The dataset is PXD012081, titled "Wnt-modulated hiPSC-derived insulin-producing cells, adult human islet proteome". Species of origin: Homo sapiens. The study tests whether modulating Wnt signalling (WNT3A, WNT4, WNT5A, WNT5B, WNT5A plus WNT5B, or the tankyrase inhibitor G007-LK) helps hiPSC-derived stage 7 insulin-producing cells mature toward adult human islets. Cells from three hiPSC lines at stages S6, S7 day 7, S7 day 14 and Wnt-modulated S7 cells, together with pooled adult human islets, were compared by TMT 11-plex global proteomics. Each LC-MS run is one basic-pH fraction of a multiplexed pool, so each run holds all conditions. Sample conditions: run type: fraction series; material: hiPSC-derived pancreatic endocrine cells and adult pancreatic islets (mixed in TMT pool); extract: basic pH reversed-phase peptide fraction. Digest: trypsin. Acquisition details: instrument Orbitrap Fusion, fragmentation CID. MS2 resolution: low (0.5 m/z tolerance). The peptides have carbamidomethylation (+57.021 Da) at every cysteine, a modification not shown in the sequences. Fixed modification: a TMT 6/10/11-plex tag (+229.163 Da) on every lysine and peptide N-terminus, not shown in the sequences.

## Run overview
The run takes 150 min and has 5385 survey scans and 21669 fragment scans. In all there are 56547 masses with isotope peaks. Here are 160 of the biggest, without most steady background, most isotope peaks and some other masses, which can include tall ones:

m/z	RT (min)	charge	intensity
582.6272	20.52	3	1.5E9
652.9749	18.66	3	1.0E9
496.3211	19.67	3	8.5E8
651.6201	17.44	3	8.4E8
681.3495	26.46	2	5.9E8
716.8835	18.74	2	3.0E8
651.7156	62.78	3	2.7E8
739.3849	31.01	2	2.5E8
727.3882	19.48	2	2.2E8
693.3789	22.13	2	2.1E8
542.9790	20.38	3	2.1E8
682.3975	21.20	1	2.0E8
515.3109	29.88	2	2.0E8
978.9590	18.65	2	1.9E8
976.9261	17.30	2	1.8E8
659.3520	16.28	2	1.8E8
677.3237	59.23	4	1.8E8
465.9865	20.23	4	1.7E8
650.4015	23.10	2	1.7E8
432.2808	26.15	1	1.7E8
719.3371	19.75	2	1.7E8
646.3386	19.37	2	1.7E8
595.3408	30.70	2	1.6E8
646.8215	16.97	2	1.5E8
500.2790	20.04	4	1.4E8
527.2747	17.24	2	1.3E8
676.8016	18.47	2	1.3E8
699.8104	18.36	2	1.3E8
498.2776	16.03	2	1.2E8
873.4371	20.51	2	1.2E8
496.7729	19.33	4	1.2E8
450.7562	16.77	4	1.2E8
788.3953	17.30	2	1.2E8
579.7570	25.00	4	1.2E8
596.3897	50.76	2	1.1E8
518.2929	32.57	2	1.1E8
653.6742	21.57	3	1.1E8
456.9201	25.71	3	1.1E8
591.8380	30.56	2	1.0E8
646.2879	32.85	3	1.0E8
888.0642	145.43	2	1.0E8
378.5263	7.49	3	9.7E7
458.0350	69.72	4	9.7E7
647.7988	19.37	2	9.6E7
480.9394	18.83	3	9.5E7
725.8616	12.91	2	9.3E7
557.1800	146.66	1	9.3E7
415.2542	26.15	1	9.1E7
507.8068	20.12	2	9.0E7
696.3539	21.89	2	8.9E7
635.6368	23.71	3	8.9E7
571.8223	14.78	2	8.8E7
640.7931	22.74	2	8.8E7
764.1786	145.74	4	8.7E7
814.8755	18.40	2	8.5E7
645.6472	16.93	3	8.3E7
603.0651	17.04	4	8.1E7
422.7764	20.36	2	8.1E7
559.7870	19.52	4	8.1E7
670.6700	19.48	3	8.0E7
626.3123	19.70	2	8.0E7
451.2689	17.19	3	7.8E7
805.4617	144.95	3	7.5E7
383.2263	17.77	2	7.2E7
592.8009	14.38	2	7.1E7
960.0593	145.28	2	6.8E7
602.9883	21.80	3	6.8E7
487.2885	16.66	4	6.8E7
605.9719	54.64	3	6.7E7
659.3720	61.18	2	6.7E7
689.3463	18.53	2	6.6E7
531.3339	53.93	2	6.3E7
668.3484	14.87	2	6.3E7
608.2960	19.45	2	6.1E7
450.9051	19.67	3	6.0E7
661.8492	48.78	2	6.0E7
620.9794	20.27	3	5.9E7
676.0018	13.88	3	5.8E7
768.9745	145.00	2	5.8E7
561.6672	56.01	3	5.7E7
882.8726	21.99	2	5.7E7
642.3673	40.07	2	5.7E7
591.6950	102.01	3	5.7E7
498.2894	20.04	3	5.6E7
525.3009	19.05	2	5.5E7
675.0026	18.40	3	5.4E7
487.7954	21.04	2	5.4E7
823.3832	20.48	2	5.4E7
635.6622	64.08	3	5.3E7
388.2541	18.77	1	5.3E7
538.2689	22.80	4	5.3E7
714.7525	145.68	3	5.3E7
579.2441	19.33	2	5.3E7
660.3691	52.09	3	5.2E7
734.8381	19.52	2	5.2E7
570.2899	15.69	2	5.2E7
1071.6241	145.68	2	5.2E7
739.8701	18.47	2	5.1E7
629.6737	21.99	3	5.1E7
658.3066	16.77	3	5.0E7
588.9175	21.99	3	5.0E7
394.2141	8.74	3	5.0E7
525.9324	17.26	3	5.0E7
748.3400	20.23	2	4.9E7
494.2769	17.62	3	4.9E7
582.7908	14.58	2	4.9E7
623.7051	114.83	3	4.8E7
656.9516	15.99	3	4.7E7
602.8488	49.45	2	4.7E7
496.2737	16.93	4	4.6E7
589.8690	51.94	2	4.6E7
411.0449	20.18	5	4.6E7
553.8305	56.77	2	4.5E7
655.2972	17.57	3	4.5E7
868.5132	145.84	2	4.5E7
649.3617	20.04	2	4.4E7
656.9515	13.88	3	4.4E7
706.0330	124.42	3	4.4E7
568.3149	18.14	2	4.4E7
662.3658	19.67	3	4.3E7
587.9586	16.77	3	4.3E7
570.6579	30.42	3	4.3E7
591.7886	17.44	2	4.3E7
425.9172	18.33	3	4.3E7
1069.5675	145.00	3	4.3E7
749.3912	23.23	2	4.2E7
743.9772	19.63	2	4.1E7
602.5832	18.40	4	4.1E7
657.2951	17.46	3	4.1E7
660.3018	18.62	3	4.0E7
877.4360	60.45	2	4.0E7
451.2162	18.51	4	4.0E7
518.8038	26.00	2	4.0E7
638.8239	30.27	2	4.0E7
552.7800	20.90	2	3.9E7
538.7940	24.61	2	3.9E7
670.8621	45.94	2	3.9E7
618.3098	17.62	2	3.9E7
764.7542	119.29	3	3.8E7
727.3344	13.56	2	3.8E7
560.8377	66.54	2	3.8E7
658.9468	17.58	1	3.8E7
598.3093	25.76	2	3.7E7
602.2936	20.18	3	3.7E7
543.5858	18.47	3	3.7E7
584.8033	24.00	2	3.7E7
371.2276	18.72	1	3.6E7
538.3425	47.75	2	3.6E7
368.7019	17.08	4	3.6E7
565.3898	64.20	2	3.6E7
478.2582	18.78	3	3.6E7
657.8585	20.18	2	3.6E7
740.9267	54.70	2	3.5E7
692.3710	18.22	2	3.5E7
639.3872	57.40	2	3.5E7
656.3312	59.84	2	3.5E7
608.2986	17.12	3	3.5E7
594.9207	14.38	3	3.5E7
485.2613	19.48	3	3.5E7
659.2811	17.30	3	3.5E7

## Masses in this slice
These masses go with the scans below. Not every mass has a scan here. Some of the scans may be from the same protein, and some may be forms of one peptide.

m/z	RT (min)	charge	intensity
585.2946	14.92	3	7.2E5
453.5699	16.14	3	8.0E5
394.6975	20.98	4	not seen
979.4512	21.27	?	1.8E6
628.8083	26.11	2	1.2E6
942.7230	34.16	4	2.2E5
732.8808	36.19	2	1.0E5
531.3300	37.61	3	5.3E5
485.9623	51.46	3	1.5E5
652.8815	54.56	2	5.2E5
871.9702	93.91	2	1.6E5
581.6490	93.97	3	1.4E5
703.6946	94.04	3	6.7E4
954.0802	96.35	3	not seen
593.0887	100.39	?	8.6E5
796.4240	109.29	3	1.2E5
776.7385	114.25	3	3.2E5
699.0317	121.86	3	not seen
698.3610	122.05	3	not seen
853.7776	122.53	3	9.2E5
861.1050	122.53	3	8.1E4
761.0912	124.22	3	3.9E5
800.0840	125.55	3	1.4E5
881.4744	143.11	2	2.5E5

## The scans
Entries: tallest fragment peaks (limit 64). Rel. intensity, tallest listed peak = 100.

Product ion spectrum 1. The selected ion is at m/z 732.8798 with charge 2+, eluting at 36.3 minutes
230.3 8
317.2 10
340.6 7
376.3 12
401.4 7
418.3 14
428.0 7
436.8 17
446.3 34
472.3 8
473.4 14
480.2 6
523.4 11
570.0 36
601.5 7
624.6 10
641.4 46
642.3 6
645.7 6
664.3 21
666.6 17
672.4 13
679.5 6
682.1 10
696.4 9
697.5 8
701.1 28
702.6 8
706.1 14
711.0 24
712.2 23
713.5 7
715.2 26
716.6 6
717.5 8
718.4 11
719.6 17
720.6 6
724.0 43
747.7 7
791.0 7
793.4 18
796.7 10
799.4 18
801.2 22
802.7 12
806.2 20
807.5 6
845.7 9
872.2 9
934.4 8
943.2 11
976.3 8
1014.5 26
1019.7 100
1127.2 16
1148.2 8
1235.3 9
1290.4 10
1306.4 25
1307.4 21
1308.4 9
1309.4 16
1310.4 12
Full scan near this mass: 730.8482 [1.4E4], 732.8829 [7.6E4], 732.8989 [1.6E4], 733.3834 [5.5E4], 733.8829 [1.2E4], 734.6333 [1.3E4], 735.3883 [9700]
Possible peptides:
* SEPEEAAALYR (prob. 99%)
Source protein: Acylamino-acid-releasing enzyme (APEH, P13798)
Peaks accounted for: y6 = 664.3, y7 = 793.4, y9 = 1019.7, b1 = 317.2, b2 = 446.3, b4 = 672.4, b5 = 801.2, b6 = 872.2, b8 = 1014.5, b10 = 1290.4, a2 = 418.3, p-H2O(2+) = 724.0

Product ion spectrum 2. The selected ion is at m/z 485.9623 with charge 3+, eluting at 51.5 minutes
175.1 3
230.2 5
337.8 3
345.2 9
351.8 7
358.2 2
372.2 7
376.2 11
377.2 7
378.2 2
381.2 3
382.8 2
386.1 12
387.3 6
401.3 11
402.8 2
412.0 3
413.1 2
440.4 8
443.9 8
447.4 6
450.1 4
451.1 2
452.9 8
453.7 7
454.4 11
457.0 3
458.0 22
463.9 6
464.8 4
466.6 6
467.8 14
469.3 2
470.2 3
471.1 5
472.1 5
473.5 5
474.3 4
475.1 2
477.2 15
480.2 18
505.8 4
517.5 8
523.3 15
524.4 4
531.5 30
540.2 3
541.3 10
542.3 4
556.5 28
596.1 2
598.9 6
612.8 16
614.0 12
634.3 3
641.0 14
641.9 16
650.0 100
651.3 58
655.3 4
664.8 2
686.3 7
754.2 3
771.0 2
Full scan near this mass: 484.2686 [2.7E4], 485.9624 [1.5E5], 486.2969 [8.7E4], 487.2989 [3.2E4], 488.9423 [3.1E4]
Possible peptides:
* DKVLFYGR (prob. 99%)
Source protein: Patatin-like phospholipase domain-containing protein 6 (PNPLA6, Q8IY17)
Peaks accounted for: y1 = 175.1, y5 = 655.3, y7(2+) = 556.5, b1 = 345.2, b3(2+) = 401.3, b4(2+) = 458.0, b5(2+) = 531.5, b6(2+) = 612.8, b7(2+) = 641.9, p-H2O(3+) = 480.2

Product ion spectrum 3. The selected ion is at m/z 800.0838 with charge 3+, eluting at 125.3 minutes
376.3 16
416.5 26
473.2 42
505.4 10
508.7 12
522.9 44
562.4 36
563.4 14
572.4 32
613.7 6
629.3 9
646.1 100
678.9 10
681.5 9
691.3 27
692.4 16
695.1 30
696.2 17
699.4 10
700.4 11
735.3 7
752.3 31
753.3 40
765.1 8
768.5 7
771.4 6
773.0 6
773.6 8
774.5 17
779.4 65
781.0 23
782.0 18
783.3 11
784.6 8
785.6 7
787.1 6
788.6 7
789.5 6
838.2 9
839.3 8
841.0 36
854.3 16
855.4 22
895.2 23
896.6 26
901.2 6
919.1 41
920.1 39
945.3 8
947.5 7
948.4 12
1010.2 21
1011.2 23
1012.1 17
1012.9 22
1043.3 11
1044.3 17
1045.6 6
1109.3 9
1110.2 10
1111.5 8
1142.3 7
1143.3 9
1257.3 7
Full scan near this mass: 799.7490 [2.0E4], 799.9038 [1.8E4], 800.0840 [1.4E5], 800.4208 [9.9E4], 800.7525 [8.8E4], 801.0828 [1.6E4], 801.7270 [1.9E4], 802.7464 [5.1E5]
Possible peptides:
* YSHVDLVVM(+15.99)VDGFEGEK (prob. 99%)
Source protein: Serine--tRNA ligase, cytoplasmic (SARS1, P49591)
Peaks accounted for: y1 = 376.3, y2 = 505.4, y3 = 562.4, y4 = 691.3, y5 = 838.2, y6 = 895.2, y7 = 1010.2, y12(2+) = 784.6, b6(2+) = 473.2, b7 = 1043.3, b10(2+) = 695.1, b11(2+) = 752.3, b12(2+) = 781.0, b13(2+) = 854.3, b14(2+) = 919.1, b15(2+) = 947.5, y3 isotope = 563.4

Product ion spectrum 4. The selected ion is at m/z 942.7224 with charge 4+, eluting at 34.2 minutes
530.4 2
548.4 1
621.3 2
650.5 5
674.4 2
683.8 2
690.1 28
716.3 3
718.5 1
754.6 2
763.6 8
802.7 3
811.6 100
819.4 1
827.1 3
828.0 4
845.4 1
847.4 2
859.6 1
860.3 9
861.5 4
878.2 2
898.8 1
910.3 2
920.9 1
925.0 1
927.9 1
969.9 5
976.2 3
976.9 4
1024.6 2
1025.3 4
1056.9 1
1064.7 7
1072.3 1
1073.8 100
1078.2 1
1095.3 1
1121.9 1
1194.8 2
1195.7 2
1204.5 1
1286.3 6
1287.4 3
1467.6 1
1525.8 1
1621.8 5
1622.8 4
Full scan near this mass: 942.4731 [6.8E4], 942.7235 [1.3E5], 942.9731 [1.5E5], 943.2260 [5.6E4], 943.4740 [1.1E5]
Possible peptides:
* ASASRPQPAPADGADPPPAEEPEARPDGEGSPGK as its M+1 isotope (prob. 90%)
Source protein: Breakpoint cluster region protein (BCR, P11274)
Peaks accounted for: y3 = 530.4, y7 = 860.3, y11(2+) = 650.5, y13(2+) = 763.6, y14(2+) = 828.0, y17(2+) = 976.9, y18(2+) = 1025.3, y18(3+) = 683.8, y19(2+) = 1073.8, y19(3+) = 716.3, b8 = 1024.6, b12(2+) = 690.1, b15 = 1621.8, b15(2+) = 811.6, b27(3+) = 969.9, y19-H2O(2+) = 1064.7, y7 isotope = 861.5, b15 isotope = 1622.8

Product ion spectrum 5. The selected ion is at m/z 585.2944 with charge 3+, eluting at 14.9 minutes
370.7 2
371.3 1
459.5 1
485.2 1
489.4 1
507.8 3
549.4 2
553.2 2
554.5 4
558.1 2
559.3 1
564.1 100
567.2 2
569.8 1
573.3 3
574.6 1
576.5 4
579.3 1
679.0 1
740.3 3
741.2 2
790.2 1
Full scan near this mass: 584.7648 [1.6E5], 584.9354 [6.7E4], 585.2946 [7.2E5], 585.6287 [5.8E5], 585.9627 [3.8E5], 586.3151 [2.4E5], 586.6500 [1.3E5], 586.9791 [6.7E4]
Possible peptides:
* RM(+15.99)YVGECQGPGVR (prob. 90%)
Source protein: Rab3 GTPase-activating protein catalytic subunit (RAB3GAP1, Q15042)
Peaks accounted for: no assignments

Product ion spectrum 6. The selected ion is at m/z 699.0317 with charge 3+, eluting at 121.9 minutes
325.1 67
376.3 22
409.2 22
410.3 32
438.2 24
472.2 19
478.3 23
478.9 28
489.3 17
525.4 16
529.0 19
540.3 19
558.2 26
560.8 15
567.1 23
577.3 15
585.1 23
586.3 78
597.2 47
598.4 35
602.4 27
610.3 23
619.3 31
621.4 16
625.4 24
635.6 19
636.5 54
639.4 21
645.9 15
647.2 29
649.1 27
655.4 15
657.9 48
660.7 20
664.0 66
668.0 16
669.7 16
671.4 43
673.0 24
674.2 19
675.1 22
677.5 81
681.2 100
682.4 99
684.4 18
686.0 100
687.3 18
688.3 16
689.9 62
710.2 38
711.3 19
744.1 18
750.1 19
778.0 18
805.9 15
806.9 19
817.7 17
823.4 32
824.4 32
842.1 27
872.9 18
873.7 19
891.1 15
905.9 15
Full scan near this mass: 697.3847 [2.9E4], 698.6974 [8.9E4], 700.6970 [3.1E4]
Possible peptides:
* M(+15.99)SAYSGITDVIIGMPHR as its M+2 isotope (prob. 75%)
* something else (prob. 25%)
Source protein: 2-oxoadipate dehydrogenase complex component E1 (DHTKD1, Q96HY7), if the peptide is right
Peaks accounted for: y3 = 409.2, y4 = 540.3, y5 = 597.2, y6 = 710.2, y7 = 823.4, b9(2+) = 586.3, b10(2+) = 635.6, y6 isotope = 711.3

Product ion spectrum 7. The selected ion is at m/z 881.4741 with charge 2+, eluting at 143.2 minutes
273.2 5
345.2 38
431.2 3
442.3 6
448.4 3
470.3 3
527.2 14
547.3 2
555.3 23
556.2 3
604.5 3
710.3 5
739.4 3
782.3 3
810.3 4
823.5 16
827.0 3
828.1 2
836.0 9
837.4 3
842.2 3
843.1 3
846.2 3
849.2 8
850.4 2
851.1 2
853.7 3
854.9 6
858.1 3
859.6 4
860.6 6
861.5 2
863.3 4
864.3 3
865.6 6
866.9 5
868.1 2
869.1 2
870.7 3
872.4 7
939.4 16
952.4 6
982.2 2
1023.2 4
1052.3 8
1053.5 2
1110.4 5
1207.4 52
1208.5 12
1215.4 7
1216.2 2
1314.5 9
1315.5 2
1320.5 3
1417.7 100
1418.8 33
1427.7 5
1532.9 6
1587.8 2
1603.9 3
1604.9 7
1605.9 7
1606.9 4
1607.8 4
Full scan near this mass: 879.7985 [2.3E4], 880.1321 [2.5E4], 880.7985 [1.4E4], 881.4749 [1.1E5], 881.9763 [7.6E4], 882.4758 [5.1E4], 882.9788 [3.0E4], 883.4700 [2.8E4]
Possible peptides:
* DPLPSAELYVLCR (prob. 99%)
Source protein: Probable bifunctional dTTP/UTP pyrophosphatase/methyltransferase protein (ASMTL, O95671)
Peaks accounted for: y4 = 547.3, y5 = 710.3, y6 = 823.5, y7 = 952.4, y9 = 1110.4, y10 = 1207.4, y11 = 1320.5, y12 = 1417.7, b1 = 345.2, b2 = 442.3, b3 = 555.3, b5 = 739.4, b6 = 810.3, b7 = 939.4, b8 = 1052.3, b10 = 1314.5, b11 = 1427.7, b12 = 1587.8, y3-NH3 = 431.2, a3 = 527.2, p-H2O(2+) = 872.4, b3 isotope = 556.2, y10 isotope = 1208.5, b10 isotope = 1315.5, y12 isotope = 1418.8

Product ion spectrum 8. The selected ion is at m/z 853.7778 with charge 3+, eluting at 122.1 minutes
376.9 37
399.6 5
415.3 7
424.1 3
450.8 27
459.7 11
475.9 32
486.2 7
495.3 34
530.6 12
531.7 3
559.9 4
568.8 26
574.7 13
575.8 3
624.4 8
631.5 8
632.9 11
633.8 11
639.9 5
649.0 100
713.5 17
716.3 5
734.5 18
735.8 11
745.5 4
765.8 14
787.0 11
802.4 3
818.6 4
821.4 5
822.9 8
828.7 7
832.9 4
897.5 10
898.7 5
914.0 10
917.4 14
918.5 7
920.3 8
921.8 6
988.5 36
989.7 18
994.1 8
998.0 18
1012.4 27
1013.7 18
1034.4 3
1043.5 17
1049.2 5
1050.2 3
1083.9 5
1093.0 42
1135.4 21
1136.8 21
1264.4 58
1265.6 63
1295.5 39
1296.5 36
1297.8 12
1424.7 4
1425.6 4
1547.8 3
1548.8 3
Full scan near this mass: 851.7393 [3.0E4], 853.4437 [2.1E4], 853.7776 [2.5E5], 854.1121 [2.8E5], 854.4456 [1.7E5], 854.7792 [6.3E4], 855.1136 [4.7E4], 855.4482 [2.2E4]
Possible peptides:
* NSVTGGTAAFEPSVDYCVVK (prob. 99%)
Source protein: Multifunctional protein CAD (CAD, P27708)
Peaks accounted for: y4 = 734.5, y5 = 897.5, y6 = 1012.4, y9 = 1295.5, y10 = 1424.7, b6 = 745.5, b8 = 917.4, b9 = 988.5, b10 = 1135.4, b10(2+) = 568.8, b11 = 1264.4, b11(2+) = 632.9, b14 = 1547.8, b18(2+) = 1043.5, b19(2+) = 1093.0, b15-H2O(2+) = 822.9, b8 isotope = 918.5, y9 isotope = 1296.5, y10 isotope = 1425.6, b14 isotope = 1548.8

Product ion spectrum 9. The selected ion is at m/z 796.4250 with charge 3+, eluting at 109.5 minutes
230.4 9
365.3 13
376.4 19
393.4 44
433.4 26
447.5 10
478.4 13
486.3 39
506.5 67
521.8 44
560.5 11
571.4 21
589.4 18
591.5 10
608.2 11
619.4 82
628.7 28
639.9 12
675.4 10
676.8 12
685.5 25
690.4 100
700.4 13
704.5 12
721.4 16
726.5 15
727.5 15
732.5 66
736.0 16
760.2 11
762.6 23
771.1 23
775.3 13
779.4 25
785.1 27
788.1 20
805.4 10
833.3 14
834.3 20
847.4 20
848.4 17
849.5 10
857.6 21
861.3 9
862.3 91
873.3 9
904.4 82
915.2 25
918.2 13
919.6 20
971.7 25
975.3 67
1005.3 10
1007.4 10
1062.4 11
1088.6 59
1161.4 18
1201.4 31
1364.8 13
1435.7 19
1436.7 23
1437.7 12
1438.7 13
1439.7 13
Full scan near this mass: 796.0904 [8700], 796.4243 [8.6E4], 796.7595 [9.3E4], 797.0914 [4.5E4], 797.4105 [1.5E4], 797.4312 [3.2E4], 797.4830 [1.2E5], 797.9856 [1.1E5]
Possible peptides:
* VEVFEHAVNNTAGDDLAK (prob. 60%)
* MKMEEMSLSGLDNSK (prob. 5%)
* something else (prob. 35%)
More than one peptide fits the precursor and some of the fragments.
Source protein: Serine/threonine-protein kinase mTOR (MTOR, P42345), if the peptide is right
Peaks accounted for, taking the likeliest candidate: y1 = 376.4, y2 = 447.5, y3 = 560.5, y4 = 675.4, y6 = 847.4, b4 = 704.5, b12(2+) = 771.1, b11-H2O(2+) = 726.5, a5 = 805.4

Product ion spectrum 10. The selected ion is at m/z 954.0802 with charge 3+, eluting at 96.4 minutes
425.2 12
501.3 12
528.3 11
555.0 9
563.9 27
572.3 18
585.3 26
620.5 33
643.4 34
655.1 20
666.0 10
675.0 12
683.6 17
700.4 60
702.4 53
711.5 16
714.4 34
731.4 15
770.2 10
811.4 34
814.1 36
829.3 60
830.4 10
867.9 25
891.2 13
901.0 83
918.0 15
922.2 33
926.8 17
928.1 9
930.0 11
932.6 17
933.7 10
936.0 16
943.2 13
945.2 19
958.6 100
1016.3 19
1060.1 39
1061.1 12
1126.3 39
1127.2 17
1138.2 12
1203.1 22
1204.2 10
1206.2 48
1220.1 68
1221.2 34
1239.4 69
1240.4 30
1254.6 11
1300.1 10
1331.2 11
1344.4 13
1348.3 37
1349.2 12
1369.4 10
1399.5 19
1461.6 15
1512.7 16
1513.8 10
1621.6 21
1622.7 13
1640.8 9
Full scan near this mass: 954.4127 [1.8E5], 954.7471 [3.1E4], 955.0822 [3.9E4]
Possible peptides:
* AAEAAADEPALCLQCDMNDCYSR (prob. 99%)
Source protein: DNA-binding protein inhibitor ID-4 (ID4, P47928)
Peaks accounted for: y3 = 425.2, y4 = 585.3, y6 = 814.1, y7 = 945.2, y8 = 1060.1, y9 = 1220.1, y10 = 1348.3, y10(2+) = 675.0, y11 = 1461.6, y11(2+) = 731.4, y12 = 1621.6, y12(2+) = 811.4, y13(2+) = 867.9, y16(2+) = 1016.3, b3 = 501.3, b4 = 572.3, b5 = 643.4, b6 = 714.4, b7 = 829.3, b9(2+) = 528.3, b10 = 1126.3, b11 = 1239.4, b11(2+) = 620.5, b12 = 1399.5, b13 = 1512.7, b14 = 1640.8, b15(2+) = 901.0, b16(2+) = 958.6, b21(2+) = 1300.1, b12(2+) or y5 = 700.4, b7 isotope = 830.4, y8 isotope = 1061.1, b10 isotope = 1127.2, y9 isotope = 1221.2, b11 isotope = 1240.4, y10 isotope = 1349.2, b13 isotope = 1513.8, y12 isotope = 1622.7

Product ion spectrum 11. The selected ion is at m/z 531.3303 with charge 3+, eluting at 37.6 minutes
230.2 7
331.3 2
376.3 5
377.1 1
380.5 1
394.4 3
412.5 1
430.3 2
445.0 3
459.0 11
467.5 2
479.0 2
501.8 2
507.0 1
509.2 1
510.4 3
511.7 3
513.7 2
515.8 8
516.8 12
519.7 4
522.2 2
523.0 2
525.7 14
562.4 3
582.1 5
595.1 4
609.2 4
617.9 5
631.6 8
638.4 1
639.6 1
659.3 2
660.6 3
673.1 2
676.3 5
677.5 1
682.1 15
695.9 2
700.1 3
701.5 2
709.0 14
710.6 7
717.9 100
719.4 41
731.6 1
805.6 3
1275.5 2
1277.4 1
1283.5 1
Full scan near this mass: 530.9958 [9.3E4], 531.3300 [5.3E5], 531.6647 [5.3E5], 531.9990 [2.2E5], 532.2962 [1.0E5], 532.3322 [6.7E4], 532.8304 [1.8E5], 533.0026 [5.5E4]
Possible peptides:
* TVKENWK (prob. 99%)
Source protein: Transcription factor A, mitochondrial (TFAM, Q00059)
Peaks accounted for: y1 = 376.3, y2 = 562.4, y3 = 676.3, y4 = 805.6, y5(2+) = 582.1, y6(2+) = 631.6, b1 = 331.3, b4(2+) = 459.0, b5(2+) = 515.8, b6(2+) = 609.2, p-H2O(3+) = 525.7, y1 isotope = 377.1, y3 isotope = 677.5

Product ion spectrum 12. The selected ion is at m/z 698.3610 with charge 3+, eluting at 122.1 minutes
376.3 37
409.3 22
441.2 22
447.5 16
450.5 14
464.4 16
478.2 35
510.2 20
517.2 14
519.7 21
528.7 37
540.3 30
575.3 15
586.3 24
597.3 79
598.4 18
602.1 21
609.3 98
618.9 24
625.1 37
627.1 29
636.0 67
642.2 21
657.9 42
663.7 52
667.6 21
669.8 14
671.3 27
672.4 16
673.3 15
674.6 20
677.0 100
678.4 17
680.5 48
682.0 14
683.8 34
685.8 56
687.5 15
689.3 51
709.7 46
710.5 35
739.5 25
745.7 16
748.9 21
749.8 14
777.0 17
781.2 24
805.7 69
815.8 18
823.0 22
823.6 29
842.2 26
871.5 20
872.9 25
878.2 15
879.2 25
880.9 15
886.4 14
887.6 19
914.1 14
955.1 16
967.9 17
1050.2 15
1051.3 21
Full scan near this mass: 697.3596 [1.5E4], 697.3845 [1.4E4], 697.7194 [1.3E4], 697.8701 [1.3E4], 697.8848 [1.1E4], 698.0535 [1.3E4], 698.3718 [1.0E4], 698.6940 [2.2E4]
Possible peptides:
* M(+15.99)SAYSGITDVIIGMPHR (prob. 99%)
Source protein: 2-oxoadipate dehydrogenase complex component E1 (DHTKD1, Q96HY7)
Peaks accounted for: y3 = 409.3, y4 = 540.3, y5 = 597.3, y6 = 710.5, y7 = 823.6, y15(2+) = 815.8, b8(2+) = 528.7, b9(2+) = 586.3, b10(2+) = 636.0, b12(2+) = 748.9, y5 isotope = 598.4

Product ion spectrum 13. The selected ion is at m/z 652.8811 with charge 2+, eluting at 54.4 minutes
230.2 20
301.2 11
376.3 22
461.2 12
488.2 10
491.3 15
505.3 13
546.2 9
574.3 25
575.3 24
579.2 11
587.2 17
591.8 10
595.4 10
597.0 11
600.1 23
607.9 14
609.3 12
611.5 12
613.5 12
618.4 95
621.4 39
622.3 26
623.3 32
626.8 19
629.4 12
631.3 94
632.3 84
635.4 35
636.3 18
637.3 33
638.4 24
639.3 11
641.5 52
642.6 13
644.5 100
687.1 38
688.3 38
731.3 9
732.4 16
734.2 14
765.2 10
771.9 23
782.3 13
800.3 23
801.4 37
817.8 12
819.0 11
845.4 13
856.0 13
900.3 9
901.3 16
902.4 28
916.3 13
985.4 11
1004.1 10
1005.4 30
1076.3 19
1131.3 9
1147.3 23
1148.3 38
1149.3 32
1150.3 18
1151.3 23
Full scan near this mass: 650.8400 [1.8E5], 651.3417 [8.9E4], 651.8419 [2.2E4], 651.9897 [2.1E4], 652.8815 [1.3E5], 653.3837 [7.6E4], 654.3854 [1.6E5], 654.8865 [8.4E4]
Possible peptides:
* ACLILTTQR (prob. 99%)
Source protein: Serine/threonine-protein kinase mTOR (MTOR, P42345)
Peaks accounted for: y4 = 505.3, y5 = 618.4, y6 = 731.3, b1 = 301.2, b2 = 461.2, b3 = 574.3, b4 = 687.1, b5 = 800.3, b6 = 901.3, y4-NH3 = 488.2, a3 = 546.2

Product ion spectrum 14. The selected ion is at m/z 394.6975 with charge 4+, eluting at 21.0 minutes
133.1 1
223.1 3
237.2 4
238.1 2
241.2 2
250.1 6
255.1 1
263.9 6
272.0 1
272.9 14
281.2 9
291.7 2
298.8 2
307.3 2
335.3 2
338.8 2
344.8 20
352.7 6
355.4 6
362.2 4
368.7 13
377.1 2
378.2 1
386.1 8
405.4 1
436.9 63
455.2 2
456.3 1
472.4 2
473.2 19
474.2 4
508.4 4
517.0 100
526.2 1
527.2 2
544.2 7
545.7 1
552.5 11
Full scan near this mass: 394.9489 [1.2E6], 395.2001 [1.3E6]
Possible peptides:
* DQACYIFHHR (prob. 99%)
Source protein: Large ribosomal subunit protein mL37 (MRPL37, Q9BZE1)
Peaks accounted for: y5(2+) = 355.4, y6(2+) = 436.9, y7(2+) = 517.0, y8(2+) = 552.5, y8(3+) = 368.7, b2 = 473.2, b3 = 544.2, b3(2+) = 272.9, b3-NH3 = 527.2, b2 isotope = 474.2

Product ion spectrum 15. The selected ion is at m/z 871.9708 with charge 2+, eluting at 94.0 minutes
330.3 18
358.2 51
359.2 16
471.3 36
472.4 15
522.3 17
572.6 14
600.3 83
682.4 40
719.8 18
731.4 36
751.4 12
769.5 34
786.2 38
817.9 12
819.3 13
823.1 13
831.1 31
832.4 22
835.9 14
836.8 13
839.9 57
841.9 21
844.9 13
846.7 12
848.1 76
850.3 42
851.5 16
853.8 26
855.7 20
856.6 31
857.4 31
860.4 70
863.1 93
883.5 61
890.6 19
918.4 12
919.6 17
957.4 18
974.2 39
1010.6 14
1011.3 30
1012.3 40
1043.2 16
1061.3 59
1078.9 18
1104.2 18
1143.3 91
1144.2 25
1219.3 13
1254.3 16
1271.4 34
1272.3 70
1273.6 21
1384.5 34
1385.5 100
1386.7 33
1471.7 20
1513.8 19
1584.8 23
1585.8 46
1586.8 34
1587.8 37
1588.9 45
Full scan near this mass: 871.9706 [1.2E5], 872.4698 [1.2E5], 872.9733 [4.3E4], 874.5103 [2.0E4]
Possible peptides:
* QLEMENSPLLSPR (prob. 99%)
Source protein: Band 4.1-like protein 5 (EPB41L5, Q9HCM4)
Peaks accounted for: y6 = 682.4, y7 = 769.5, y8 = 883.5, y9 = 1012.3, y10 = 1143.3, y11 = 1272.3, y12 = 1385.5, b1 = 358.2, b2 = 471.3, b3 = 600.3, b4 = 731.4, b5 = 860.4, b6 = 974.2, b7 = 1061.3, b9 = 1271.4, b10 = 1384.5, b11 = 1471.7, y7-H2O = 751.4, b6-NH3 = 957.4, a1 = 330.3, a5 = 832.4, p-H2O(2+) = 863.1, y10 isotope = 1144.2, y12 isotope = 1386.7

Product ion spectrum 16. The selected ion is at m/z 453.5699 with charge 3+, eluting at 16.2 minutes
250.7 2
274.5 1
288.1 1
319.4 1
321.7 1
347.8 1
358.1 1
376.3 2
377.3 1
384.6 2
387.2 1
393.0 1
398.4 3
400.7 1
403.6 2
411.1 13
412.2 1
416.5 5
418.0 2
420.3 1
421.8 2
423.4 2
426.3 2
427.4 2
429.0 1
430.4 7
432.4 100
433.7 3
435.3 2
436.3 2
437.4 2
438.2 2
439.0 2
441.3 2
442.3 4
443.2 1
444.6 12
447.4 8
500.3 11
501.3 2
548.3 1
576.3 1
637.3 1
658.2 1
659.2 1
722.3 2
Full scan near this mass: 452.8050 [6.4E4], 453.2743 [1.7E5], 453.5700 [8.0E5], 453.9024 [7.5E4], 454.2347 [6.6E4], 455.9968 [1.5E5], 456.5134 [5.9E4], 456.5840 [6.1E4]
Possible peptides:
* M(+15.99)VVM(+15.99)HPMPR (prob. 99%)
Source protein: Multifunctional protein CAD (CAD, P27708)
Peaks accounted for: y4 = 500.3, y4(2+) = 250.7, y7(2+) = 442.3, b5(2+) = 430.4, y4 isotope = 501.3

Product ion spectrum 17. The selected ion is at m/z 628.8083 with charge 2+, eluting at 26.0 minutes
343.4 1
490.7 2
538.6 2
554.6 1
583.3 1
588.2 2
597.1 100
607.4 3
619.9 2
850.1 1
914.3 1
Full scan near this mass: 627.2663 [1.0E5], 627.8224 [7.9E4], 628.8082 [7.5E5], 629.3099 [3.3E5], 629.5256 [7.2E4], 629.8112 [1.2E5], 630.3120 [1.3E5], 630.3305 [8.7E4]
Possible peptides:
* LGM(+15.99)GFGNCR (prob. 60%)
* something else (prob. 40%)
Source protein: ADP-ribosylation factor GTPase-activating protein 3 (ARFGAP3, Q9NP61), if the peptide is right
Peaks accounted for: p-H2O(2+) = 619.9

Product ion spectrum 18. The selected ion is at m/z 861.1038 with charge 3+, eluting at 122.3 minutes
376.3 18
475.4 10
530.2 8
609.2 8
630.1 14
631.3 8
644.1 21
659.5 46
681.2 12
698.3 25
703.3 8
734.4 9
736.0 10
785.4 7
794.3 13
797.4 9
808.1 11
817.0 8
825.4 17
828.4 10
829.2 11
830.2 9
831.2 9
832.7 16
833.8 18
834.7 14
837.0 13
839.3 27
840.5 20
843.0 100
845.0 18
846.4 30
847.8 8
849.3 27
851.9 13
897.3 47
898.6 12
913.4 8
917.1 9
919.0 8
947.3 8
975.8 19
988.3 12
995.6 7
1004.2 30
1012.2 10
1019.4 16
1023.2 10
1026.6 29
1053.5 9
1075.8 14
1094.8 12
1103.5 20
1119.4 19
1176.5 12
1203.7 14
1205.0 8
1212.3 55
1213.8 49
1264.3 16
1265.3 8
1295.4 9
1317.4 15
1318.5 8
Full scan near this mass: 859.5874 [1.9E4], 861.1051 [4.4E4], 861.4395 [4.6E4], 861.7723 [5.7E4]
Possible peptides: none found

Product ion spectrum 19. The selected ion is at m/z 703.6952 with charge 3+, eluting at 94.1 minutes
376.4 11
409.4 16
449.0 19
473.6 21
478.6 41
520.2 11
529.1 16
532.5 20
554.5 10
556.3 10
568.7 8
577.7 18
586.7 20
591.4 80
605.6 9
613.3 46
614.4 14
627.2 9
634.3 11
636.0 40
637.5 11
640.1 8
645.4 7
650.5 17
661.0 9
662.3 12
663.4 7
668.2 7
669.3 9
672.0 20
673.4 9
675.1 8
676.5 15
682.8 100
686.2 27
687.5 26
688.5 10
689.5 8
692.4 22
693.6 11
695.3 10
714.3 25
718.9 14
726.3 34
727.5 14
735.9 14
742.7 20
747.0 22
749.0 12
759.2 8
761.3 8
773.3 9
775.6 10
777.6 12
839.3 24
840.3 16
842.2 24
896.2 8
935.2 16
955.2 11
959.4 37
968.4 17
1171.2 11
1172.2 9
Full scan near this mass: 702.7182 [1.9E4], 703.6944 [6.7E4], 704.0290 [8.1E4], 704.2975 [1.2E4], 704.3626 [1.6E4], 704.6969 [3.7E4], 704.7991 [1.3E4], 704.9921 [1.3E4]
Relative to scan 12, this peptide measures about 16.00 Da heavier. Shared peaks include scan 12's b8(2+), b10(2+), b12(2+) and y3. Moved by the same mass: that scan's y4 to 556.3, y5 to 613.3, y6 to 726.3, y7 to 839.3.
Possible peptides:
* M(+15.99)SAYSGITDVIIGM(+15.99)PHR (prob. 99%)
Source protein: 2-oxoadipate dehydrogenase complex component E1 (DHTKD1, Q96HY7)
Peaks accounted for: y3 = 409.4, y4 = 556.3, y5 = 613.3, y6 = 726.3, y7 = 839.3, y11(2+) = 634.3, b8(2+) = 529.1, b10(2+) = 636.0, b11(2+) = 692.4, b12(2+) = 749.0, b13(2+) = 777.6, b6 or b14-H2O(2+) = 842.2, y5 isotope = 614.4, y6 isotope = 727.5, y7 isotope = 840.3

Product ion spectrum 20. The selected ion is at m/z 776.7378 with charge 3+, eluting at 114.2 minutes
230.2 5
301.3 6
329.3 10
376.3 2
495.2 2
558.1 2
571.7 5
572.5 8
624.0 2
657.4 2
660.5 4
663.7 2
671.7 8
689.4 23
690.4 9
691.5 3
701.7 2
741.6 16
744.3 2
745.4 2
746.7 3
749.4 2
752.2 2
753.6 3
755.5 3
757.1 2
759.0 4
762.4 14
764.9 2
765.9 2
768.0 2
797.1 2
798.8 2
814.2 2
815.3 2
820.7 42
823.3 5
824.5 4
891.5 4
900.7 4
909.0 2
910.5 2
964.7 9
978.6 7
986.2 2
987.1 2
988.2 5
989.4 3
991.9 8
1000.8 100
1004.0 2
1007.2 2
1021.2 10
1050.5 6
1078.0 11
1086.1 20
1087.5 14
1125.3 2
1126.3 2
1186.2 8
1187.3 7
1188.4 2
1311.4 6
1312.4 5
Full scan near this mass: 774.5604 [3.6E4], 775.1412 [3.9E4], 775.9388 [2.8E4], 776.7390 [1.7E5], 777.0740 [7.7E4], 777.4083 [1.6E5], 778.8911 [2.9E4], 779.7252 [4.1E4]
Possible peptides:
* VPSFYYRPTPSDCQLLR (prob. 99%)
Source protein: Arf-GAP with dual PH domain-containing protein 1 (ADAP1, O75689)
Peaks accounted for: y5 = 689.4, y8 = 988.2, y10 = 1186.2, y11(2+) = 671.7, y16(2+) = 1000.8, b1 = 329.3, b5 = 823.3, b7(2+) = 571.7, b12(2+) = 820.7, b14(2+) = 964.7, b15(2+) = 1021.2, b16(2+) = 1078.0, y16-NH3(2+) or y16-H2O(2+) = 991.9, y5 isotope = 690.4, y8 isotope = 989.4, y10 isotope = 1187.3

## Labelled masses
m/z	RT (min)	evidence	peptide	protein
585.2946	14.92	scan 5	RM(+15.99)YVGECQGPGVR	RAB3GAP1
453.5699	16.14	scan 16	M(+15.99)VVM(+15.99)HPMPR	CAD
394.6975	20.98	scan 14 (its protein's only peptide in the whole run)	DQACYIFHHR	MRPL37 (rests on one peptide)
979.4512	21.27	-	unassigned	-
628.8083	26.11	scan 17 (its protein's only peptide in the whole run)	LGM(+15.99)GFGNCR (uncertain)	ARFGAP3, if the peptide is right (rests on one peptide)
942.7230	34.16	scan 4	ASASRPQPAPADGADPPPAEEPEARPDGEGSPGK as its M+1 isotope	BCR
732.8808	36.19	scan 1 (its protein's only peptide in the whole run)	SEPEEAAALYR	APEH (rests on one peptide)
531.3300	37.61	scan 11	TVKENWK	TFAM
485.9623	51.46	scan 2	DKVLFYGR	PNPLA6
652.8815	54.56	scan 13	ACLILTTQR	MTOR
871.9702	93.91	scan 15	QLEMENSPLLSPR	EPB41L5
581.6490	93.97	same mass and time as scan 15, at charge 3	QLEMENSPLLSPR	EPB41L5
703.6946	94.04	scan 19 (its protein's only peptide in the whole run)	M(+15.99)SAYSGITDVIIGM(+15.99)PHR	DHTKD1 (rests on one peptide)
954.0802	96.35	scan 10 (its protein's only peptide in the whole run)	AAEAAADEPALCLQCDMNDCYSR	ID4 (rests on one peptide)
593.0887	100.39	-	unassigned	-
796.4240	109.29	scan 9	VEVFEHAVNNTAGDDLAK (uncertain)	MTOR, if the peptide is right
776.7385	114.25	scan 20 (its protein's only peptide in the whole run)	VPSFYYRPTPSDCQLLR	ADAP1 (rests on one peptide)
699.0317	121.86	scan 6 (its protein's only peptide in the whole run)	M(+15.99)SAYSGITDVIIGMPHR as its M+2 isotope (uncertain)	DHTKD1, if the peptide is right (rests on one peptide)
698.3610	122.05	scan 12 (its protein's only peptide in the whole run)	M(+15.99)SAYSGITDVIIGMPHR	DHTKD1 (rests on one peptide)
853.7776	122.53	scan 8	NSVTGGTAAFEPSVDYCVVK	CAD
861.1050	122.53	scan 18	unassigned	-
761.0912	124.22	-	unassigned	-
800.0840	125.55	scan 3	YSHVDLVVM(+15.99)VDGFEGEK	SARS1
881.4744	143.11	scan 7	DPLPSAELYVLCR	ASMTL

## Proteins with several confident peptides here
- Scans 8 and 16: 2 peptides of Multifunctional protein CAD (CAD, P27708). These scans cover residues 720-739 and 2179-2187 of its 2225 residues.